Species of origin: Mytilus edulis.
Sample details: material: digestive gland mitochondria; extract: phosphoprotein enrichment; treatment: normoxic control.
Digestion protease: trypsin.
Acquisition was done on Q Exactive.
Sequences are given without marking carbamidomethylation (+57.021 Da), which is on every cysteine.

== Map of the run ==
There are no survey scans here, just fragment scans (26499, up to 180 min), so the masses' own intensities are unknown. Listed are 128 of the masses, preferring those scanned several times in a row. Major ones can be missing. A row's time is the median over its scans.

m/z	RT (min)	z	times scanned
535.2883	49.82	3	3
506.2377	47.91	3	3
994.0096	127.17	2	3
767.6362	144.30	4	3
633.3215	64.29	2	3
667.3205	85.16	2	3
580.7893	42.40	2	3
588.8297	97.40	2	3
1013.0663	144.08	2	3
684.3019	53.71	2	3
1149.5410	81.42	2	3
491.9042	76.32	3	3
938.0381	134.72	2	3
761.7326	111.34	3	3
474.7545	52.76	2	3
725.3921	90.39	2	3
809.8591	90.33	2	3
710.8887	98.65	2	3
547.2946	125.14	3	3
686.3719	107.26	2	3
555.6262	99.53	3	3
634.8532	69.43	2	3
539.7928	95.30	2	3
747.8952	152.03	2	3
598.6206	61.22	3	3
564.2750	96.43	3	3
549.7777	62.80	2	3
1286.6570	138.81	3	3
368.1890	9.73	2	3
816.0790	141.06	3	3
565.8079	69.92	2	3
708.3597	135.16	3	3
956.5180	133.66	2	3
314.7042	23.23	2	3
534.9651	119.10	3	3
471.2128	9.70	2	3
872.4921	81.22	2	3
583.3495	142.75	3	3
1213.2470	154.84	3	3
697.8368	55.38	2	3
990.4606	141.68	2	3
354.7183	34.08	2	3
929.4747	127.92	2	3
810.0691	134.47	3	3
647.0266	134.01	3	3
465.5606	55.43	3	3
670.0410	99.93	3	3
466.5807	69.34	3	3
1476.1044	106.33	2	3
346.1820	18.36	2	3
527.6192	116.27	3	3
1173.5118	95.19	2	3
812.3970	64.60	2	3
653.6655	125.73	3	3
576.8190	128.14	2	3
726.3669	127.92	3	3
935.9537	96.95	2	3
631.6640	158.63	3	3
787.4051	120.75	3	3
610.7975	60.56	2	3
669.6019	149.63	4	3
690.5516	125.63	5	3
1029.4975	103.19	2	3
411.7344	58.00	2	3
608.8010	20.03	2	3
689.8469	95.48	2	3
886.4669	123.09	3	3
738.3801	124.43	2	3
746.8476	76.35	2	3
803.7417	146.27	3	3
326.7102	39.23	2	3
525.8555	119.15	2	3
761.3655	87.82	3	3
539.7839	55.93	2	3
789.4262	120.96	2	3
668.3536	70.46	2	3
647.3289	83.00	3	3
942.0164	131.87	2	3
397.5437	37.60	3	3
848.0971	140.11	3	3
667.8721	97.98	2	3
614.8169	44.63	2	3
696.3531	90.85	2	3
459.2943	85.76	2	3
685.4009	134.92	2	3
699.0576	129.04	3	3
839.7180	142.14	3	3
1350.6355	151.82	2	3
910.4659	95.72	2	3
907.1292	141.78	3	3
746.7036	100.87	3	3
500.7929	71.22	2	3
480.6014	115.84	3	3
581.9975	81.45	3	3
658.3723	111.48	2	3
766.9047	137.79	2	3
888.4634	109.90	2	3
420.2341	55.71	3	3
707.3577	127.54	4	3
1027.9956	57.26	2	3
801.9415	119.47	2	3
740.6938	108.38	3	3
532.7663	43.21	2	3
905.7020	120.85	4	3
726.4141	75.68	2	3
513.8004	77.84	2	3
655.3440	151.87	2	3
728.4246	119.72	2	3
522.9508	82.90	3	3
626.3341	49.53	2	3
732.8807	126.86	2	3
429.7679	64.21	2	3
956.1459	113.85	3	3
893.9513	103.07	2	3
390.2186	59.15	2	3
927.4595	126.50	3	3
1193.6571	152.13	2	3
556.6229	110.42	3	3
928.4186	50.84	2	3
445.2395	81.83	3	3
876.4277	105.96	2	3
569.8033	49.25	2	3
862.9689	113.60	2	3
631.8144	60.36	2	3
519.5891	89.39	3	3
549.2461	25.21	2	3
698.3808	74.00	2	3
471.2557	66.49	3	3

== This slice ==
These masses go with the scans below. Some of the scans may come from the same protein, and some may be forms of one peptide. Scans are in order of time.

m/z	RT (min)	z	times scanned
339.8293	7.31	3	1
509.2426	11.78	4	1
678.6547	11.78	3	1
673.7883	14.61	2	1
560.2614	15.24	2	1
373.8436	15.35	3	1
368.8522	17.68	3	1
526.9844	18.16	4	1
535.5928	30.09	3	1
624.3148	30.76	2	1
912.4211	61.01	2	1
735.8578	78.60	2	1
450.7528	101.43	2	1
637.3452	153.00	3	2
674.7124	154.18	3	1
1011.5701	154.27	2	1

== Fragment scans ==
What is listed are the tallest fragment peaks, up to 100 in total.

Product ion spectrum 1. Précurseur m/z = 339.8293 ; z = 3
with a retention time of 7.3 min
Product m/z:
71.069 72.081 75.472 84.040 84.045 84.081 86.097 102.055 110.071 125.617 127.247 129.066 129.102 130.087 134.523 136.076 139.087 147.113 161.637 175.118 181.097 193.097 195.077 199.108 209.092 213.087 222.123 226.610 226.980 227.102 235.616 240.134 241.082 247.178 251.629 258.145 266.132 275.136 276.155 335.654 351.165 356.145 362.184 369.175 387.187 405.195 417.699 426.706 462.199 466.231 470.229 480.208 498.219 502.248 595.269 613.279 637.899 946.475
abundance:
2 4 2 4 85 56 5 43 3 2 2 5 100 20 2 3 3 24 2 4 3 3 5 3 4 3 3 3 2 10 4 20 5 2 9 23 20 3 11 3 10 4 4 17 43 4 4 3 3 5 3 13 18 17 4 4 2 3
Sequence: EEKEPEEK
Match probability: 99%
Protein: NAD-dependent epimerase/dehydratase domain-containing protein (MEDL_32712, A0A8S3SEA7)
Peak labels:
129.102  y1-18
84.045  imm E-18
84.081  imm K-17
102.055  a1
387.187  b3
147.113  y1
258.145  y2-18
130.087  y1-17
498.219  b4-18
502.248  y4
369.175  b3-18
276.155  y2
251.629  y4^2+
241.082  b2-18
595.269  b5-18
405.195  y3
613.279  b5
356.145  EPE internal

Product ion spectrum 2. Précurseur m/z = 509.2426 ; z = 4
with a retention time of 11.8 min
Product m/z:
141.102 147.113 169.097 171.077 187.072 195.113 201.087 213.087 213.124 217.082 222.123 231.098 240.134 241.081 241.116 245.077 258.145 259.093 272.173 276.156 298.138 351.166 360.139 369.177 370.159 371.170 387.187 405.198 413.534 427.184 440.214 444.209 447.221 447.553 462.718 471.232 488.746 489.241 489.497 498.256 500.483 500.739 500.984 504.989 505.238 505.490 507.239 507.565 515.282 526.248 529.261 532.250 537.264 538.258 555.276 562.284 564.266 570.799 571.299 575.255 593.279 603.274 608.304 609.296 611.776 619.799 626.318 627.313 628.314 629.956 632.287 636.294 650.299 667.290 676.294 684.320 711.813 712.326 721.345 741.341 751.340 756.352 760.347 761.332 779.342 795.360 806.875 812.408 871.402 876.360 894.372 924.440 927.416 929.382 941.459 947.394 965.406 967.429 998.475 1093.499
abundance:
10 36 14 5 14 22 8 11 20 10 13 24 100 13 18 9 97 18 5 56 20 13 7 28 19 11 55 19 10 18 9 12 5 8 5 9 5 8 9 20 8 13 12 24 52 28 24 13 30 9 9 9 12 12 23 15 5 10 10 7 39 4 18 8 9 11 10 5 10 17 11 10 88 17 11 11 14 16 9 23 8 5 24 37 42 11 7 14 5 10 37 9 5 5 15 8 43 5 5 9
Sequence: KEEKPAEEKADEGSTEEK
Match probability: 99%
Protein: NAD-dependent epimerase/dehydratase domain-containing protein (MEDL_32712, A0A8S3SEA7)
Peak labels:
240.134  b2-18
258.145  b2
650.299  y6
276.156  y2
387.187  b3
505.238  precursor-17^4+ isotope
965.406  y9
779.342  y7
593.279  y5
761.332  y7-18
894.372  y8
147.113  y1
515.282  b4
369.177  b3-18
505.490  precursor-17^4+ 2nd isotope
231.098  TE internal
504.989  precursor-17^4+
760.347  y14^2+
555.276  PAEEK internal
298.138  PAE internal
498.256  b4-17
405.198  y3
370.159  b3-17
427.184  PAEE internal
259.093  EE internal
241.116  b2-17
629.956  b17^3+
667.290  y12-18^2+
941.459  b8
562.284  b10-17^2+
711.813  y13^2+
169.097  PA internal
187.072  AD internal
812.408  b7
241.081  EE-18 internal
444.209  EKAD internal
684.320  b12-17^2+
676.294  y12^2+
213.087  TE-18 internal
632.287  y6-18
619.799  b11-17^2+
571.299  b10^2+ isotope
876.360  y8-18
628.314  b11^2+
141.102  PA-28 internal
626.318  PAEEKA internal
570.799  b10^2+
217.082  DE-28 internal
471.232  b8^2+
721.345  b13^2+
1093.499  y10
245.077  DE internal
924.440  b8-17
611.776  y11^2+
201.087  AE internal
751.340  y14-18^2+
947.394  y9-18
806.875  b15-17^2+
360.139  TEE internal
462.718  b8-17^2+
756.352  b14-17^2+

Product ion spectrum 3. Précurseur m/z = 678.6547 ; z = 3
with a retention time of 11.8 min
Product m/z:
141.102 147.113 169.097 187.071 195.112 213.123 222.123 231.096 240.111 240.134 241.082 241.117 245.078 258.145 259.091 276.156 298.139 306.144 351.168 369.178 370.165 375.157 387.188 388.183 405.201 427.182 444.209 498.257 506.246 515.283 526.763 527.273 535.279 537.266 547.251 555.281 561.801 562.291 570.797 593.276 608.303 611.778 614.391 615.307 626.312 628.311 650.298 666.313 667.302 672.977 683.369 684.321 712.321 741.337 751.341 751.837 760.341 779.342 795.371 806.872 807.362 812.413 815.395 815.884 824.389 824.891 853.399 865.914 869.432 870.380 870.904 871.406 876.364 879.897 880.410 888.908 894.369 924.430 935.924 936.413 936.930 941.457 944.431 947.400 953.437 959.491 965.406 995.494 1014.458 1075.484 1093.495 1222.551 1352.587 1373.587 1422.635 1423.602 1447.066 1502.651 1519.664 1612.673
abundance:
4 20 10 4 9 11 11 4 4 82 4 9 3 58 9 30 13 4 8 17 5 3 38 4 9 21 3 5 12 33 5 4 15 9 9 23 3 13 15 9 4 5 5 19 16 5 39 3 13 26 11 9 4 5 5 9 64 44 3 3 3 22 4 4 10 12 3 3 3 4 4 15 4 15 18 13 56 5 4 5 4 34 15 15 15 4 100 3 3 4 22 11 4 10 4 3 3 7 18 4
Same neutral mass as scan 2, at another charge and at about the same time. The peaks in common include scan 2's y5, y6, y7, y8, y9, y10, y11^2+ and y14^2+.
Sequence: KEEKPAEEKADEGSTEEK
Match probability: 99%
Protein: NAD-dependent epimerase/dehydratase domain-containing protein (MEDL_32712, A0A8S3SEA7)
Peak labels:
965.406  y9
240.134  b2-18
760.341  y14^2+
258.145  b2
894.369  y8
779.342  y7
650.298  y6
387.188  b3
941.457  b8
515.283  b4
276.156  y2
672.977  precursor-17^3+
555.281  PAEEK internal
812.413  b7
1093.495  y10
427.182  PAEE internal
147.113  y1
880.410  y16-17^2+
1519.664  y14
369.178  b3-18
626.312  PAEEKA internal
944.431  b17^2+
947.400  y9-18
953.437  y17^2+
871.406  b16-17^2+
879.897  b16^2+
570.797  b10^2+
535.279  b9^2+
562.291  b10-17^2+
298.139  PAE internal
667.302  y12-18^2+
888.908  y16^2+
506.246  y4
824.891  y15^2+ isotope
1222.551  y11
683.369  b6
169.097  PA internal
824.389  y15^2+
547.251  y10^2+
684.321  b12-17^2+
405.201  y3
593.276  y5
259.091  EE internal
241.117  b2-17
751.837  y14-17^2+
1502.651  y14-17
498.257  b4-17
370.165  b3-17
751.341  y14-18^2+
526.763  b9-17^2+
924.430  b8-17
628.311  b11^2+
611.778  y11^2+
241.082  EE-18 internal
187.071  AD internal
876.364  y8-18
141.102  PA-28 internal
815.884  y15-17^2+
815.395  b15^2+
870.904  b16-18^2+
1422.635  y13
231.096  TE internal
935.924  b17-17^2+
1075.484  y10-18
444.209  EKAD internal
245.078  DE internal
806.872  b15-17^2+
561.801  b10-18^2+

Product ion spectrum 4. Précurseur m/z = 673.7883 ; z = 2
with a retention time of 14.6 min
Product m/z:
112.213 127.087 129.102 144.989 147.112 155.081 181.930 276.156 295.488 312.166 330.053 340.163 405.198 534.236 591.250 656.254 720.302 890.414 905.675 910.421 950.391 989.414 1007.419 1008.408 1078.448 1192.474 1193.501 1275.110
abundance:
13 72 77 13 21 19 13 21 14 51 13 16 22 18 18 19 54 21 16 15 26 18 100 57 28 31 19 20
Sequence: GPNAGTEGEEEEK
Match probability: 99%
Protein: NAD-dependent epimerase/dehydratase domain-containing protein (MEDL_32712, A0A8S3SEA7)
Peak labels:
1007.419  y9
129.102  y1-18
127.087  a2
720.302  y6
312.166  a4
1192.474  y11
1078.448  y10
950.391  y8
405.198  y3
276.156  y2
147.112  y1
155.081  b2
989.414  y9-18
534.236  y4
340.163  b4

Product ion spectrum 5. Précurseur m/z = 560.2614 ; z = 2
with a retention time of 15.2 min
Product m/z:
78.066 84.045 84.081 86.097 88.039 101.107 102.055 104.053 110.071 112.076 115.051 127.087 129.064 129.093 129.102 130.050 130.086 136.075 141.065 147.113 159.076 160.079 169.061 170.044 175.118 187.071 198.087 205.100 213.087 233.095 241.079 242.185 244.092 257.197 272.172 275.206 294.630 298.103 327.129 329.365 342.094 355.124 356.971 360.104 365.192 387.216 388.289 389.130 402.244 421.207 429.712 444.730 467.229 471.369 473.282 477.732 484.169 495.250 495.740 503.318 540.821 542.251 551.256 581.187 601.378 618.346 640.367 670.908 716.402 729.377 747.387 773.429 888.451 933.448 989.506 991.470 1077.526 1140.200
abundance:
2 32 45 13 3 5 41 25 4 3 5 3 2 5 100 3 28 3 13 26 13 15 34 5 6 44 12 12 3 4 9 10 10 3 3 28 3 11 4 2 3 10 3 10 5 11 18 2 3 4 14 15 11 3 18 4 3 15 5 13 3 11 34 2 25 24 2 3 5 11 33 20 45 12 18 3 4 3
Sequence: EGGEEDDLKK
Match probability: 99%
Protein: NAD-dependent epimerase/dehydratase domain-containing protein (MEDL_32712, A0A8S3SEA7)
Peak labels:
129.102  y1-18
84.081  imm K-17
187.071  b2
102.055  a1
169.061  b2-18
551.256  precursor-18^2+
747.387  y6
84.045  imm E-18
130.086  y1-17
275.206  y2
147.113  y1
618.346  y5
388.289  y3
429.712  y7-18^2+
86.097  imm L/I
503.318  y4
159.076  a2
933.448  y8
467.229  y8^2+
729.377  y6-18
244.092  b3
360.104  EDD internal
242.185  LK internal
355.124  b4-18
365.192  y6-18^2+
495.740  y9^2+
101.107  imm K
115.051  GG internal
257.197  y2-18
484.169  b5-18
342.094  EDD-18 internal
88.039  imm D

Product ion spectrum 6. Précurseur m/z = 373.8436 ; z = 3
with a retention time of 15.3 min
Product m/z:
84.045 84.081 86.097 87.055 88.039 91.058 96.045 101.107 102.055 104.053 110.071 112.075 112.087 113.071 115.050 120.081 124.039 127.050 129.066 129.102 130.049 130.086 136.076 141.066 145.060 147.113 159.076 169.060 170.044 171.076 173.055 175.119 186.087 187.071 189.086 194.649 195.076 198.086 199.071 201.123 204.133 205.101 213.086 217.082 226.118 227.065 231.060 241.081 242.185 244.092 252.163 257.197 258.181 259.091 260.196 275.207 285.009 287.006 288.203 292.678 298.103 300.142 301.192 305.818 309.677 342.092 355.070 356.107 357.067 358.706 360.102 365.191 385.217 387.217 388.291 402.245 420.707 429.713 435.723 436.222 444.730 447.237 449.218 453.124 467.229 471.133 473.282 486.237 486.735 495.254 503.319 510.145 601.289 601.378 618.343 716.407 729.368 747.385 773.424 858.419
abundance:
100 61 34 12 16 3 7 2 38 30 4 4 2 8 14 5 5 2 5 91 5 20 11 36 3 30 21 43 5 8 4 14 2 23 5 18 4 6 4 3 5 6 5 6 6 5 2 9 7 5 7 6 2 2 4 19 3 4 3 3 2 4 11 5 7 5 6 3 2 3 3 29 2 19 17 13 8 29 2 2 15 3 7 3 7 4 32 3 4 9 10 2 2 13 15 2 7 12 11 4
The same neutral mass as scan 5, in a different charge state and at about the same time. Shared peaks include that scan's b3, y1, y2, y3, y4, y5, y6 and y8^2+.
Sequence: EGGEEDDLKK
Match probability: 99%
Protein: NAD-dependent epimerase/dehydratase domain-containing protein (MEDL_32712, A0A8S3SEA7)
Peak labels:
84.045  imm E-18
129.102  y1-18
84.081  imm K-17
169.060  b2-18
102.055  a1
86.097  imm L/I
147.113  y1
365.191  y6-18^2+
429.713  y7-18^2+
187.071  b2
159.076  a2
130.086  y1-17
275.207  y2
194.649  y3^2+
388.291  y3
88.039  imm D
618.343  y5
747.385  y6
503.319  y4
309.677  y5^2+
467.229  y8^2+
252.163  y4^2+
257.197  y2-18
244.092  b3
342.092  EDD-18 internal
486.735  y9-18^2+
858.419  y7-18
360.102  EDD internal
101.107  imm K
258.181  y2-17

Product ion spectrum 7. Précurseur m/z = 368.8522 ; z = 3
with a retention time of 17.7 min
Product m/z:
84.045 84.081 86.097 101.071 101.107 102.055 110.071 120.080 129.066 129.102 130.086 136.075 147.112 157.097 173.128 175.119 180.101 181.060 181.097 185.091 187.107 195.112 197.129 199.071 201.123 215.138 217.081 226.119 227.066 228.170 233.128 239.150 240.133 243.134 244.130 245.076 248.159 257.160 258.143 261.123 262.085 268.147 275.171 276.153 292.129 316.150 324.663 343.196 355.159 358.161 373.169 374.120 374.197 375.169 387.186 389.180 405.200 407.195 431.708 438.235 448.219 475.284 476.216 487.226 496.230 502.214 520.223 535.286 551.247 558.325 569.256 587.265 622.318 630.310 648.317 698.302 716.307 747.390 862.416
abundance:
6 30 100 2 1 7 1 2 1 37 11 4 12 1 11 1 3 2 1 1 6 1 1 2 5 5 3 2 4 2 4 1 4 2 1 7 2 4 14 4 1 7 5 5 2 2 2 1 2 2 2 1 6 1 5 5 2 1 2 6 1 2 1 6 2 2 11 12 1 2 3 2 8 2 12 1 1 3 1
Sequence: IEDVKDEEK
Match probability: 99%
Protein: NAD-dependent epimerase/dehydratase domain-containing protein (MEDL_32712, A0A8S3SEA7)
Peak labels:
86.097  imm L/I
129.102  y1-18
84.081  imm K-17
258.143  y2-18
147.112  y1
648.317  y5
520.223  y4
130.086  y1-17
245.076  ED internal
102.055  imm E
487.226  y8-18^2+
84.045  imm E-18
374.197  y6^2+
215.138  a2
387.186  y3-18
276.153  y2
227.066  ED-18 internal
747.390  y6
217.081  ED-28 internal
502.214  y4-18
431.708  y7^2+
496.230  y8^2+
316.150  y5-17^2+
355.159  KDE-18 internal
405.200  y3
243.134  b2
228.170  VK internal
373.169  KDE internal
324.663  y5^2+
630.310  y5-18
358.161  b3
244.130  KD internal
862.416  y7
101.107  imm K
343.196  DVK internal
374.120  DEE internal

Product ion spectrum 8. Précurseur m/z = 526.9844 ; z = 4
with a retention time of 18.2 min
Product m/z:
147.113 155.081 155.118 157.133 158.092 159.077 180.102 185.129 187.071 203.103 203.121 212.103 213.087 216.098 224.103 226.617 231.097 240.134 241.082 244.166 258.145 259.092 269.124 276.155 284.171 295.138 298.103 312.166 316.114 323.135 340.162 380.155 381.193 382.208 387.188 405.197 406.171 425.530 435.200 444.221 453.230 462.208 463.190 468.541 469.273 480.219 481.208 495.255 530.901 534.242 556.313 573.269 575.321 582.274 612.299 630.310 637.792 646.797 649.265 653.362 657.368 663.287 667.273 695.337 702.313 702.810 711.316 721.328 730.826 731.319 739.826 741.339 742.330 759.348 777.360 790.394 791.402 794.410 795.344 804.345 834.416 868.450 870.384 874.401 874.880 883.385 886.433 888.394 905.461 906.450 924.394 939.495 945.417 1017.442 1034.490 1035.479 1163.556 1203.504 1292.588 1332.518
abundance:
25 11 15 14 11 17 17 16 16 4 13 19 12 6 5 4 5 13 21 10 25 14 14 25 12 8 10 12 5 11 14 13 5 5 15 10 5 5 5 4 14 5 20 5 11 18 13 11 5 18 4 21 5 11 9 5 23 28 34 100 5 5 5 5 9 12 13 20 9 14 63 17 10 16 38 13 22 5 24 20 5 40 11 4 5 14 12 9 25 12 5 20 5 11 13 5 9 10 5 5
Relative to scan 4, the neutral mass is about 758.35 Da heavier. Recurring here: that scan's b2, b4, y1, y2, y3 and y4.
Sequence: GPNAGTEGEEEEKKDEEEK
Match probability: 99%
Protein: NAD-dependent epimerase/dehydratase domain-containing protein (MEDL_32712, A0A8S3SEA7)
Peak labels:
739.826  y12^2+
777.360  y6
649.265  y5
646.797  y10^2+
258.145  y2-18
905.461  y7
147.113  y1
276.155  y2
795.344  y13-18^2+
637.792  y10-18^2+
573.269  y9-18^2+
241.082  EE-18 internal
804.345  y13^2+
212.103  PN internal
480.219  b6-18
534.242  y4
159.077  GT internal
759.348  y6-18
187.071  EG internal
387.188  y3-18
340.162  b4
269.124  b3
731.319  y12-17^2+
453.230  y7^2+
883.385  y15^2+
259.092  EE internal
481.208  b6-17
1034.490  y8
711.316  y11^2+
380.155  b5-17
312.166  a4
702.810  y11-17^2+
213.087  TE-18 internal
582.274  y9^2+
155.081  b2
323.135  b4-17
405.197  y3
298.103  EGE-18 internal
1163.556  y9
730.826  y12-18^2+
702.313  y11-18^2+
1292.588  y10
231.097  TE internal
667.273  b8-17
316.114  EGE internal
874.880  y15-17^2+
444.221  y7-18^2+
203.103  y3^2+

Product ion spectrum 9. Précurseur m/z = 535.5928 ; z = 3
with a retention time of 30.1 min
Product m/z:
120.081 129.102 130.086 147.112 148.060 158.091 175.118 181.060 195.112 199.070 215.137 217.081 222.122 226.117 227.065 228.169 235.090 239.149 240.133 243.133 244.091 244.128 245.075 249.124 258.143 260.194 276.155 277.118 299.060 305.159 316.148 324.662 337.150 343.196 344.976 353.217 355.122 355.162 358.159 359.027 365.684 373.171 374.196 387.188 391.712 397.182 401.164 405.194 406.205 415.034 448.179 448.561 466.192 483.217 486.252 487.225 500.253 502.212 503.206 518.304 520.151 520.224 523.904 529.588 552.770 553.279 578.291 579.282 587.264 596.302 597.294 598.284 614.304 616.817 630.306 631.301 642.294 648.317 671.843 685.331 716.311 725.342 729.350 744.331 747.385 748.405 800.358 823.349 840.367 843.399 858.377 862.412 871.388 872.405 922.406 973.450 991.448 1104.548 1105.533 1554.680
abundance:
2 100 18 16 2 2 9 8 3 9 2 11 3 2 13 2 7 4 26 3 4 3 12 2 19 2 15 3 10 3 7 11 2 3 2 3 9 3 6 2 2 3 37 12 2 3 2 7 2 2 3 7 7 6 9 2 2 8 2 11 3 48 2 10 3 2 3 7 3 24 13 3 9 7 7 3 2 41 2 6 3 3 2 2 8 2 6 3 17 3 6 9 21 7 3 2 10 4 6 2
Compared with scan 7, this peptide measures about 500.22 Da heavier. Recurring here: that scan's y2, y3, y4, y5, y5^2+, y6, y6^2+ and y7. Moved by the same mass: that scan's b3 to 858.377 (b7 here).
Sequence: EDQKIEDVKDEEK
Match probability: 99%
Protein: NAD-dependent epimerase/dehydratase domain-containing protein (MEDL_32712, A0A8S3SEA7)
Peak labels:
129.102  y1-18
520.224  y4
648.317  y5
374.196  y6^2+
596.302  b5-18
258.143  y2-18
130.086  y1-17
840.367  b7-18
147.112  y1
276.155  y2
227.065  b2-18
387.188  y3-18
245.075  b2
217.081  a2
324.662  y5^2+
529.588  precursor-18^3+
991.448  y8
486.252  KIED internal
614.304  b5
862.412  y7
355.122  b3-18
502.212  y4-18
747.385  y6
405.194  y3
630.306  y5-18
616.817  y10^2+
316.148  y5-17^2+
483.217  b4-18
358.159  IED internal
858.377  b7
244.091  DQ internal
1104.548  y9
725.342  b6-18
355.162  KDE-18 internal
373.171  KDE internal
552.770  y9^2+
243.133  IE internal
343.196  DVK internal
244.128  KD internal
973.450  y8-18
228.169  VK internal
671.843  y11-18^2+
729.350  y12-18^2+
215.137  IE-28 internal
487.225  y8-18^2+
365.684  y6-17^2+

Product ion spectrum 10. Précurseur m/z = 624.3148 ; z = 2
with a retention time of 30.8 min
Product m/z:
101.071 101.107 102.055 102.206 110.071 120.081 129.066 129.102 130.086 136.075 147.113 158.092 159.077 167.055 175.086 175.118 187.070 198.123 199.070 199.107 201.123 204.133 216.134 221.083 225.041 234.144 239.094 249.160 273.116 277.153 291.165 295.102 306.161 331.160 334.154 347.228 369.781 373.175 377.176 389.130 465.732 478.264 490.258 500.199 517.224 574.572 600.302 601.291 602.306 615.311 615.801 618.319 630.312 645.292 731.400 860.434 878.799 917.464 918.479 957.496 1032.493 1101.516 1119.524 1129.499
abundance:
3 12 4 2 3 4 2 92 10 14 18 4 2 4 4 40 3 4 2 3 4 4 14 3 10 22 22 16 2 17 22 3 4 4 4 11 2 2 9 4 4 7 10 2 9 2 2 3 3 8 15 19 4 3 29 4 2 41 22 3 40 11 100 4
Sequence: KSDGEIQISDR
Match probability: 99%
Protein: Translocation protein SEC62 (MEDL_47116, A0A8S3U0C8)
Peak labels:
1119.524  y10
917.464  y8
175.118  y1
1032.493  y9
731.400  y6
618.319  y5
615.801  precursor-17^2+
216.134  b2
101.107  a1
1101.516  y10-18
490.258  y4
517.224  b5
377.176  y3
615.311  precursor-18^2+
630.312  b6
389.130  SDGE internal
201.123  IS internal
158.092  y1-17
198.123  b2-18
102.055  imm E
331.160  b3
860.434  y7
601.291  y5-17
187.070  GE internal
101.071  imm Q
199.107  b2-17
600.302  y5-18
159.077  GE-28 internal
500.199  b5-17
273.116  y2-17

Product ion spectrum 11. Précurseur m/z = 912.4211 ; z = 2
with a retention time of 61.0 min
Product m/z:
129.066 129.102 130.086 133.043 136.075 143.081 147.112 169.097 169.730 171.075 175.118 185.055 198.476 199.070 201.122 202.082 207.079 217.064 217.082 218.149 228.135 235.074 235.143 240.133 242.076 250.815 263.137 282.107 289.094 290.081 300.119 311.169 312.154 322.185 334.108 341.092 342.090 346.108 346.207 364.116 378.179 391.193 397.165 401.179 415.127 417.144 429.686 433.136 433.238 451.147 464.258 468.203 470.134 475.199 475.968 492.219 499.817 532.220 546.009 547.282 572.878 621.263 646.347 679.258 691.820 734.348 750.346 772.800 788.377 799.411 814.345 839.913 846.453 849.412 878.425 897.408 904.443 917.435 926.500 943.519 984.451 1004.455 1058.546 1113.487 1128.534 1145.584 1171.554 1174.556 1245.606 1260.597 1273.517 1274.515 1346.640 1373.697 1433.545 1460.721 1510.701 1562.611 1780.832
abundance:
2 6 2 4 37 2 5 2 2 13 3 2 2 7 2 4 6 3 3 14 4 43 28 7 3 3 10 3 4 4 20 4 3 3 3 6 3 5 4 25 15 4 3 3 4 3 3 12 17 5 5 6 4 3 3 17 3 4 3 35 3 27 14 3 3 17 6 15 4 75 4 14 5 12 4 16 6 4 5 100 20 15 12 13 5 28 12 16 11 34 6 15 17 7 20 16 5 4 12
Sequence: M(ox)SESLDSDPSLVNSQAK
Match probability: 99%
Protein: RAB3C (MEDL_24822, A0A8S3S1M6)
Peak labels:
943.519  y9
235.074  b2
547.282  y5
1260.597  y12
1145.584  y11
364.116  b3
300.119  b3-64
433.238  y4
1460.721  y14
646.347  y6
218.149  y2
171.075  b2-64
1058.546  y10
433.136  b4-18
1373.697  y13
207.079  a2
129.102  y1-18
147.112  y1
926.500  y9-17
346.108  b3-18
451.147  b4
346.207  y3
401.179  NSQA internal
679.258  b6
217.064  b2-18
201.122  y2-17
130.086  y1-17

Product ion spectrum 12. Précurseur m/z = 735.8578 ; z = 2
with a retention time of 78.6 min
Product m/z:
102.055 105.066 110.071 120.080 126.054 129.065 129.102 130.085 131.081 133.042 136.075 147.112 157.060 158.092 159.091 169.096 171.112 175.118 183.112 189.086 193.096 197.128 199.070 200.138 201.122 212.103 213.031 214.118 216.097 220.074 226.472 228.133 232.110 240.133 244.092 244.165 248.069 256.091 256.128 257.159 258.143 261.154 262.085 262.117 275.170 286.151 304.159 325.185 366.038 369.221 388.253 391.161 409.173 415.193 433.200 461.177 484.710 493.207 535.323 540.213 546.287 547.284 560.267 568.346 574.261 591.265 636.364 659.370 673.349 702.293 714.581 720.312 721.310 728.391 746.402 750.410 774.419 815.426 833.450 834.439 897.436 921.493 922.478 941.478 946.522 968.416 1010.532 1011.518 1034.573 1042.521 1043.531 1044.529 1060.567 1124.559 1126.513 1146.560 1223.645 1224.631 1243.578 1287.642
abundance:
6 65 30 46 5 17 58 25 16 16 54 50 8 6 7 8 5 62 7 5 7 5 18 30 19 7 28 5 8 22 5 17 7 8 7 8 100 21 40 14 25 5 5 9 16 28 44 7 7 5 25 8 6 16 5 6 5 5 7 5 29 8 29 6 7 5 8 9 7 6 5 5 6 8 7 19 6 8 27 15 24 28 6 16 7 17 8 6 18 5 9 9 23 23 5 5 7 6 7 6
Sequence: SCVNLM(ox)NTFLQK
Match probability: 99%
Protein: Translocation protein SEC62 (MEDL_47116, A0A8S3U0C8)
Peak labels:
248.069  b2
129.102  y1-18
147.112  y1
120.080  imm F
833.450  y7-64
130.085  y1-17
388.253  y3
258.143  y2-17
897.436  y7
1060.567  y9-64
1124.559  y9
220.074  a2
750.410  y6
133.042  imm C(cam)
275.170  y2
257.159  y2-18
1010.532  y8
636.364  y5
1223.645  y10
535.323  y4
574.261  b5
461.177  b4
721.310  b6

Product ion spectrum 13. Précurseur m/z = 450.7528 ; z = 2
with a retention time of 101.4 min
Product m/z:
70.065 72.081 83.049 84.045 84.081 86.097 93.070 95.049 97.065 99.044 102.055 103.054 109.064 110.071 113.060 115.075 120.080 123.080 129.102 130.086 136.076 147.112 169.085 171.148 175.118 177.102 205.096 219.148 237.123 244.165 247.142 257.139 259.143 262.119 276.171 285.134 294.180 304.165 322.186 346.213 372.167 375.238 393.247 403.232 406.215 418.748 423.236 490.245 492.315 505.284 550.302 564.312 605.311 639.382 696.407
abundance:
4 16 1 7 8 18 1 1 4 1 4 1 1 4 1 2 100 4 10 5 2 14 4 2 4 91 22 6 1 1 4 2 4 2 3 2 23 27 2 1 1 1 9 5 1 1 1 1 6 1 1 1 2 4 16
Sequence: GFGFVVFK
Match probability: 99%
Protein: HNRNPABD (MEDL_62503, A0A8S3V7K9)
Peak labels:
120.080  imm F
177.102  a2
304.165  GFV internal
294.180  y2
205.096  b2
696.407  y6
72.081  imm V
147.112  y1
129.102  y1-18
393.247  y3
84.081  imm K-17
492.315  y4
219.148  FV-28 internal
130.086  y1-17
403.232  GFVV internal
639.382  y5
247.142  FV internal
276.171  y2-18
262.119  b3
375.238  y3-18
490.245  b5-18
346.213  FVV internal

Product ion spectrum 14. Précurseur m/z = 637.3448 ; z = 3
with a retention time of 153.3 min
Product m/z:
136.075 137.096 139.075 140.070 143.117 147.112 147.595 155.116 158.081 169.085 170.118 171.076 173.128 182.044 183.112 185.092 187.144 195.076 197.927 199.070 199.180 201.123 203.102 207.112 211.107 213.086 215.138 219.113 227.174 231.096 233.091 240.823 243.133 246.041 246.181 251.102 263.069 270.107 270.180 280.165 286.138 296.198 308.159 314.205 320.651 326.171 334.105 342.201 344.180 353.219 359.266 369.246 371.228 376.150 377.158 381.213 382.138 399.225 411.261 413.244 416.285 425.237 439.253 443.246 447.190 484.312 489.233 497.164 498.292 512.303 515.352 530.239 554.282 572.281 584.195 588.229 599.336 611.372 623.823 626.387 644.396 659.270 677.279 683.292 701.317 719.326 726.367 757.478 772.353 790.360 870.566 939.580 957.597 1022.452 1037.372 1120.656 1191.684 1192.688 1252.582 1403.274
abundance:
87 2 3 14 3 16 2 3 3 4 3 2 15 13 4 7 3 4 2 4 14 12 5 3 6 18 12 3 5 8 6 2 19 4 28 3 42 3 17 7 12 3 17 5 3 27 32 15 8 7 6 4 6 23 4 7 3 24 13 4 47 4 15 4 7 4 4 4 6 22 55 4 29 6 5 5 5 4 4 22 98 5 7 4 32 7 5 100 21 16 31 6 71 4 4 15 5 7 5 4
Sequence: ETLIDM(ox)AYSLIEVGLVK
Match probability: 99%
Protein: NAD-dependent epimerase/dehydratase domain-containing protein (MEDL_32712, A0A8S3SEA7)
Peak labels:
757.478  y7
644.396  y6
136.075  imm Y
957.597  y9
515.352  y5
416.285  y4
263.069  DM(ox) internal
701.317  b6-18
334.105  DM(ox)A internal
870.566  y8
554.282  b5-18
246.181  y2
326.171  b3-18
399.225  IEVG internal
376.150  IDM(ox) internal
626.387  y6-18
772.353  b7-18
243.133  IE internal
213.086  b2-18
270.180  VGL internal
147.112  y1
790.360  b7
1120.656  y10
173.128  SL-28 internal
439.253  b4-18
342.201  LID internal
199.180  LI-28 internal
286.138  EVG internal
215.138  TL internal
201.123  SL internal
344.180  b3
231.096  b2
447.190  IDM(ox)A internal
719.326  b6
1192.688  y11 isotope
939.580  y9-18
359.266  y3
233.091  YS-18 internal
227.174  LI internal
1191.684  y11
203.102  a2
314.205  SLI internal
726.367  b7-64
183.112  SL-18 internal
443.246  TLID internal
489.233  LIDM(ox) internal
1022.452  b9-18
497.164  DM(ox)AY internal
369.246  VGLV internal
251.102  YS internal
187.144  TL-28 internal
382.138  M(ox)AY internal
296.198  SLI-18 internal

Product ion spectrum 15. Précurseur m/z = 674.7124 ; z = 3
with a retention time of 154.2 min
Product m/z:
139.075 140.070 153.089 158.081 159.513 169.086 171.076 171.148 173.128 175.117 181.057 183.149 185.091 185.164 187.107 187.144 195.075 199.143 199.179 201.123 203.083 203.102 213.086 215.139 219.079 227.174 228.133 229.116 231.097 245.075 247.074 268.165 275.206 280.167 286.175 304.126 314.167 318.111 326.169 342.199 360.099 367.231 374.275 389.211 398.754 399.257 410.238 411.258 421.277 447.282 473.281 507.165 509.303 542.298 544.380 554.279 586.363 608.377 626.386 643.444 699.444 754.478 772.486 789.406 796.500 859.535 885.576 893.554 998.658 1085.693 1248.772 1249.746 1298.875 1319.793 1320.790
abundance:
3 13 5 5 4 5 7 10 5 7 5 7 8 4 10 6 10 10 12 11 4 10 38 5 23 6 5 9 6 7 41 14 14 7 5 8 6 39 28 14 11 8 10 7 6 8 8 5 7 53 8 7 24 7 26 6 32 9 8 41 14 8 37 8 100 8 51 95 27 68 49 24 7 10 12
Sequence: ETLIDMAYSLIEVGLVKK
Match probability: 99%
Protein: NAD-dependent epimerase/dehydratase domain-containing protein (MEDL_32712, A0A8S3SEA7)
Peak labels:
1085.693  y10
885.576  y8
1248.772  y11
643.444  y6
318.111  DMA internal
213.086  b2-18
772.486  y7
326.169  b3-18
998.658  y9
544.380  y5
342.199  LID internal
275.206  y2
1320.790  y12 isotope
374.275  y3
1319.793  y12
203.102  a2
754.478  y7-18
231.097  b2
554.279  b5-18

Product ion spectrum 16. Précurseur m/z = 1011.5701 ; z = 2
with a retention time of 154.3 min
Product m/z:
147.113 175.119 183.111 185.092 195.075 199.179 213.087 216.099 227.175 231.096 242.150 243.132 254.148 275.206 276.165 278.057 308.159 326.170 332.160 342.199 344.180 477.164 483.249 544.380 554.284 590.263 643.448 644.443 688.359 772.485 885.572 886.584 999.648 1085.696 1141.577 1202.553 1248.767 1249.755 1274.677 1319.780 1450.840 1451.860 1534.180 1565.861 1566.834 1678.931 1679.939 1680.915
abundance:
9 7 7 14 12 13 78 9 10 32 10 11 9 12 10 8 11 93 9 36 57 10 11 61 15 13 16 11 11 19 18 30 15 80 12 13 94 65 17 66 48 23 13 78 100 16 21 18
Same neutral mass as scan 15, in a different charge state and at about the same time. Recurring here: that scan's y2, y5, y6, y7, y8, y10, y11 and y12.
Sequence: ETLIDMAYSLIEVGLVKK
Match probability: 90%
Protein: NAD-dependent epimerase/dehydratase domain-containing protein (MEDL_32712, A0A8S3SEA7)
Peak labels:
1248.767  y11
326.170  b3-18
1085.696  y10
213.087  b2-18
1565.861  y14
1319.780  y12
544.380  y5
344.180  b3
1450.840  y13
342.199  LID internal
231.096  b2
1679.939  y15 isotope
772.485  y7
885.572  y8
1678.931  y15
643.448  y6
554.284  b5-18
199.179  LI-28 internal
275.206  y2
243.132  IE internal
227.175  LI internal
147.113  y1

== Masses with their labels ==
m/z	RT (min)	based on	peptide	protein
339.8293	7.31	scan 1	EEKEPEEK	NAD-dependent epimerase/dehydratase domain-containing protein (A0A8S3SEA7)
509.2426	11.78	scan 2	KEEKPAEEKADEGSTEEK	NAD-dependent epimerase/dehydratase domain-containing protein (A0A8S3SEA7)
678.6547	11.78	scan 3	KEEKPAEEKADEGSTEEK	NAD-dependent epimerase/dehydratase domain-containing protein (A0A8S3SEA7)
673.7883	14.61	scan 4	GPNAGTEGEEEEK	NAD-dependent epimerase/dehydratase domain-containing protein (A0A8S3SEA7)
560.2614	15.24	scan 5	EGGEEDDLKK	NAD-dependent epimerase/dehydratase domain-containing protein (A0A8S3SEA7)
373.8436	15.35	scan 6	EGGEEDDLKK	NAD-dependent epimerase/dehydratase domain-containing protein (A0A8S3SEA7)
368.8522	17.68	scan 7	IEDVKDEEK	NAD-dependent epimerase/dehydratase domain-containing protein (A0A8S3SEA7)
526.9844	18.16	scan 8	GPNAGTEGEEEEKKDEEEK	NAD-dependent epimerase/dehydratase domain-containing protein (A0A8S3SEA7)
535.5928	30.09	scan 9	EDQKIEDVKDEEK	NAD-dependent epimerase/dehydratase domain-containing protein (A0A8S3SEA7)
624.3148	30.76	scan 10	KSDGEIQISDR	Translocation protein SEC62 (A0A8S3U0C8)
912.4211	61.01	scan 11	M(ox)SESLDSDPSLVNSQAK	RAB3C (A0A8S3S1M6)
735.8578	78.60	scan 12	SCVNLM(ox)NTFLQK	Translocation protein SEC62 (A0A8S3U0C8)
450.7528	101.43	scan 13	GFGFVVFK	HNRNPABD (A0A8S3V7K9)
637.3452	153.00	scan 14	ETLIDM(ox)AYSLIEVGLVK	NAD-dependent epimerase/dehydratase domain-containing protein (A0A8S3SEA7)
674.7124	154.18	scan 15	ETLIDMAYSLIEVGLVKK	NAD-dependent epimerase/dehydratase domain-containing protein (A0A8S3SEA7)
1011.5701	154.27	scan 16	ETLIDMAYSLIEVGLVKK	NAD-dependent epimerase/dehydratase domain-containing protein (A0A8S3SEA7)

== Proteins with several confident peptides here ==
- Scans 1, 2, 3, 4, 5, 6, 7, 8, 9, 14, 15 and 16: 9 peptides of NAD-dependent epimerase/dehydratase domain-containing protein (MEDL_32712, A0A8S3SEA7). These scans cover residues 334-351, 357-375, 391-400, 405-417, 419-426 and 431-448 of its 450 residues.
- Scans 10 and 12: 2 peptides of Translocation protein SEC62 (MEDL_47116, A0A8S3U0C8). These scans cover residues 173-183 and 185-196 of its 495 residues.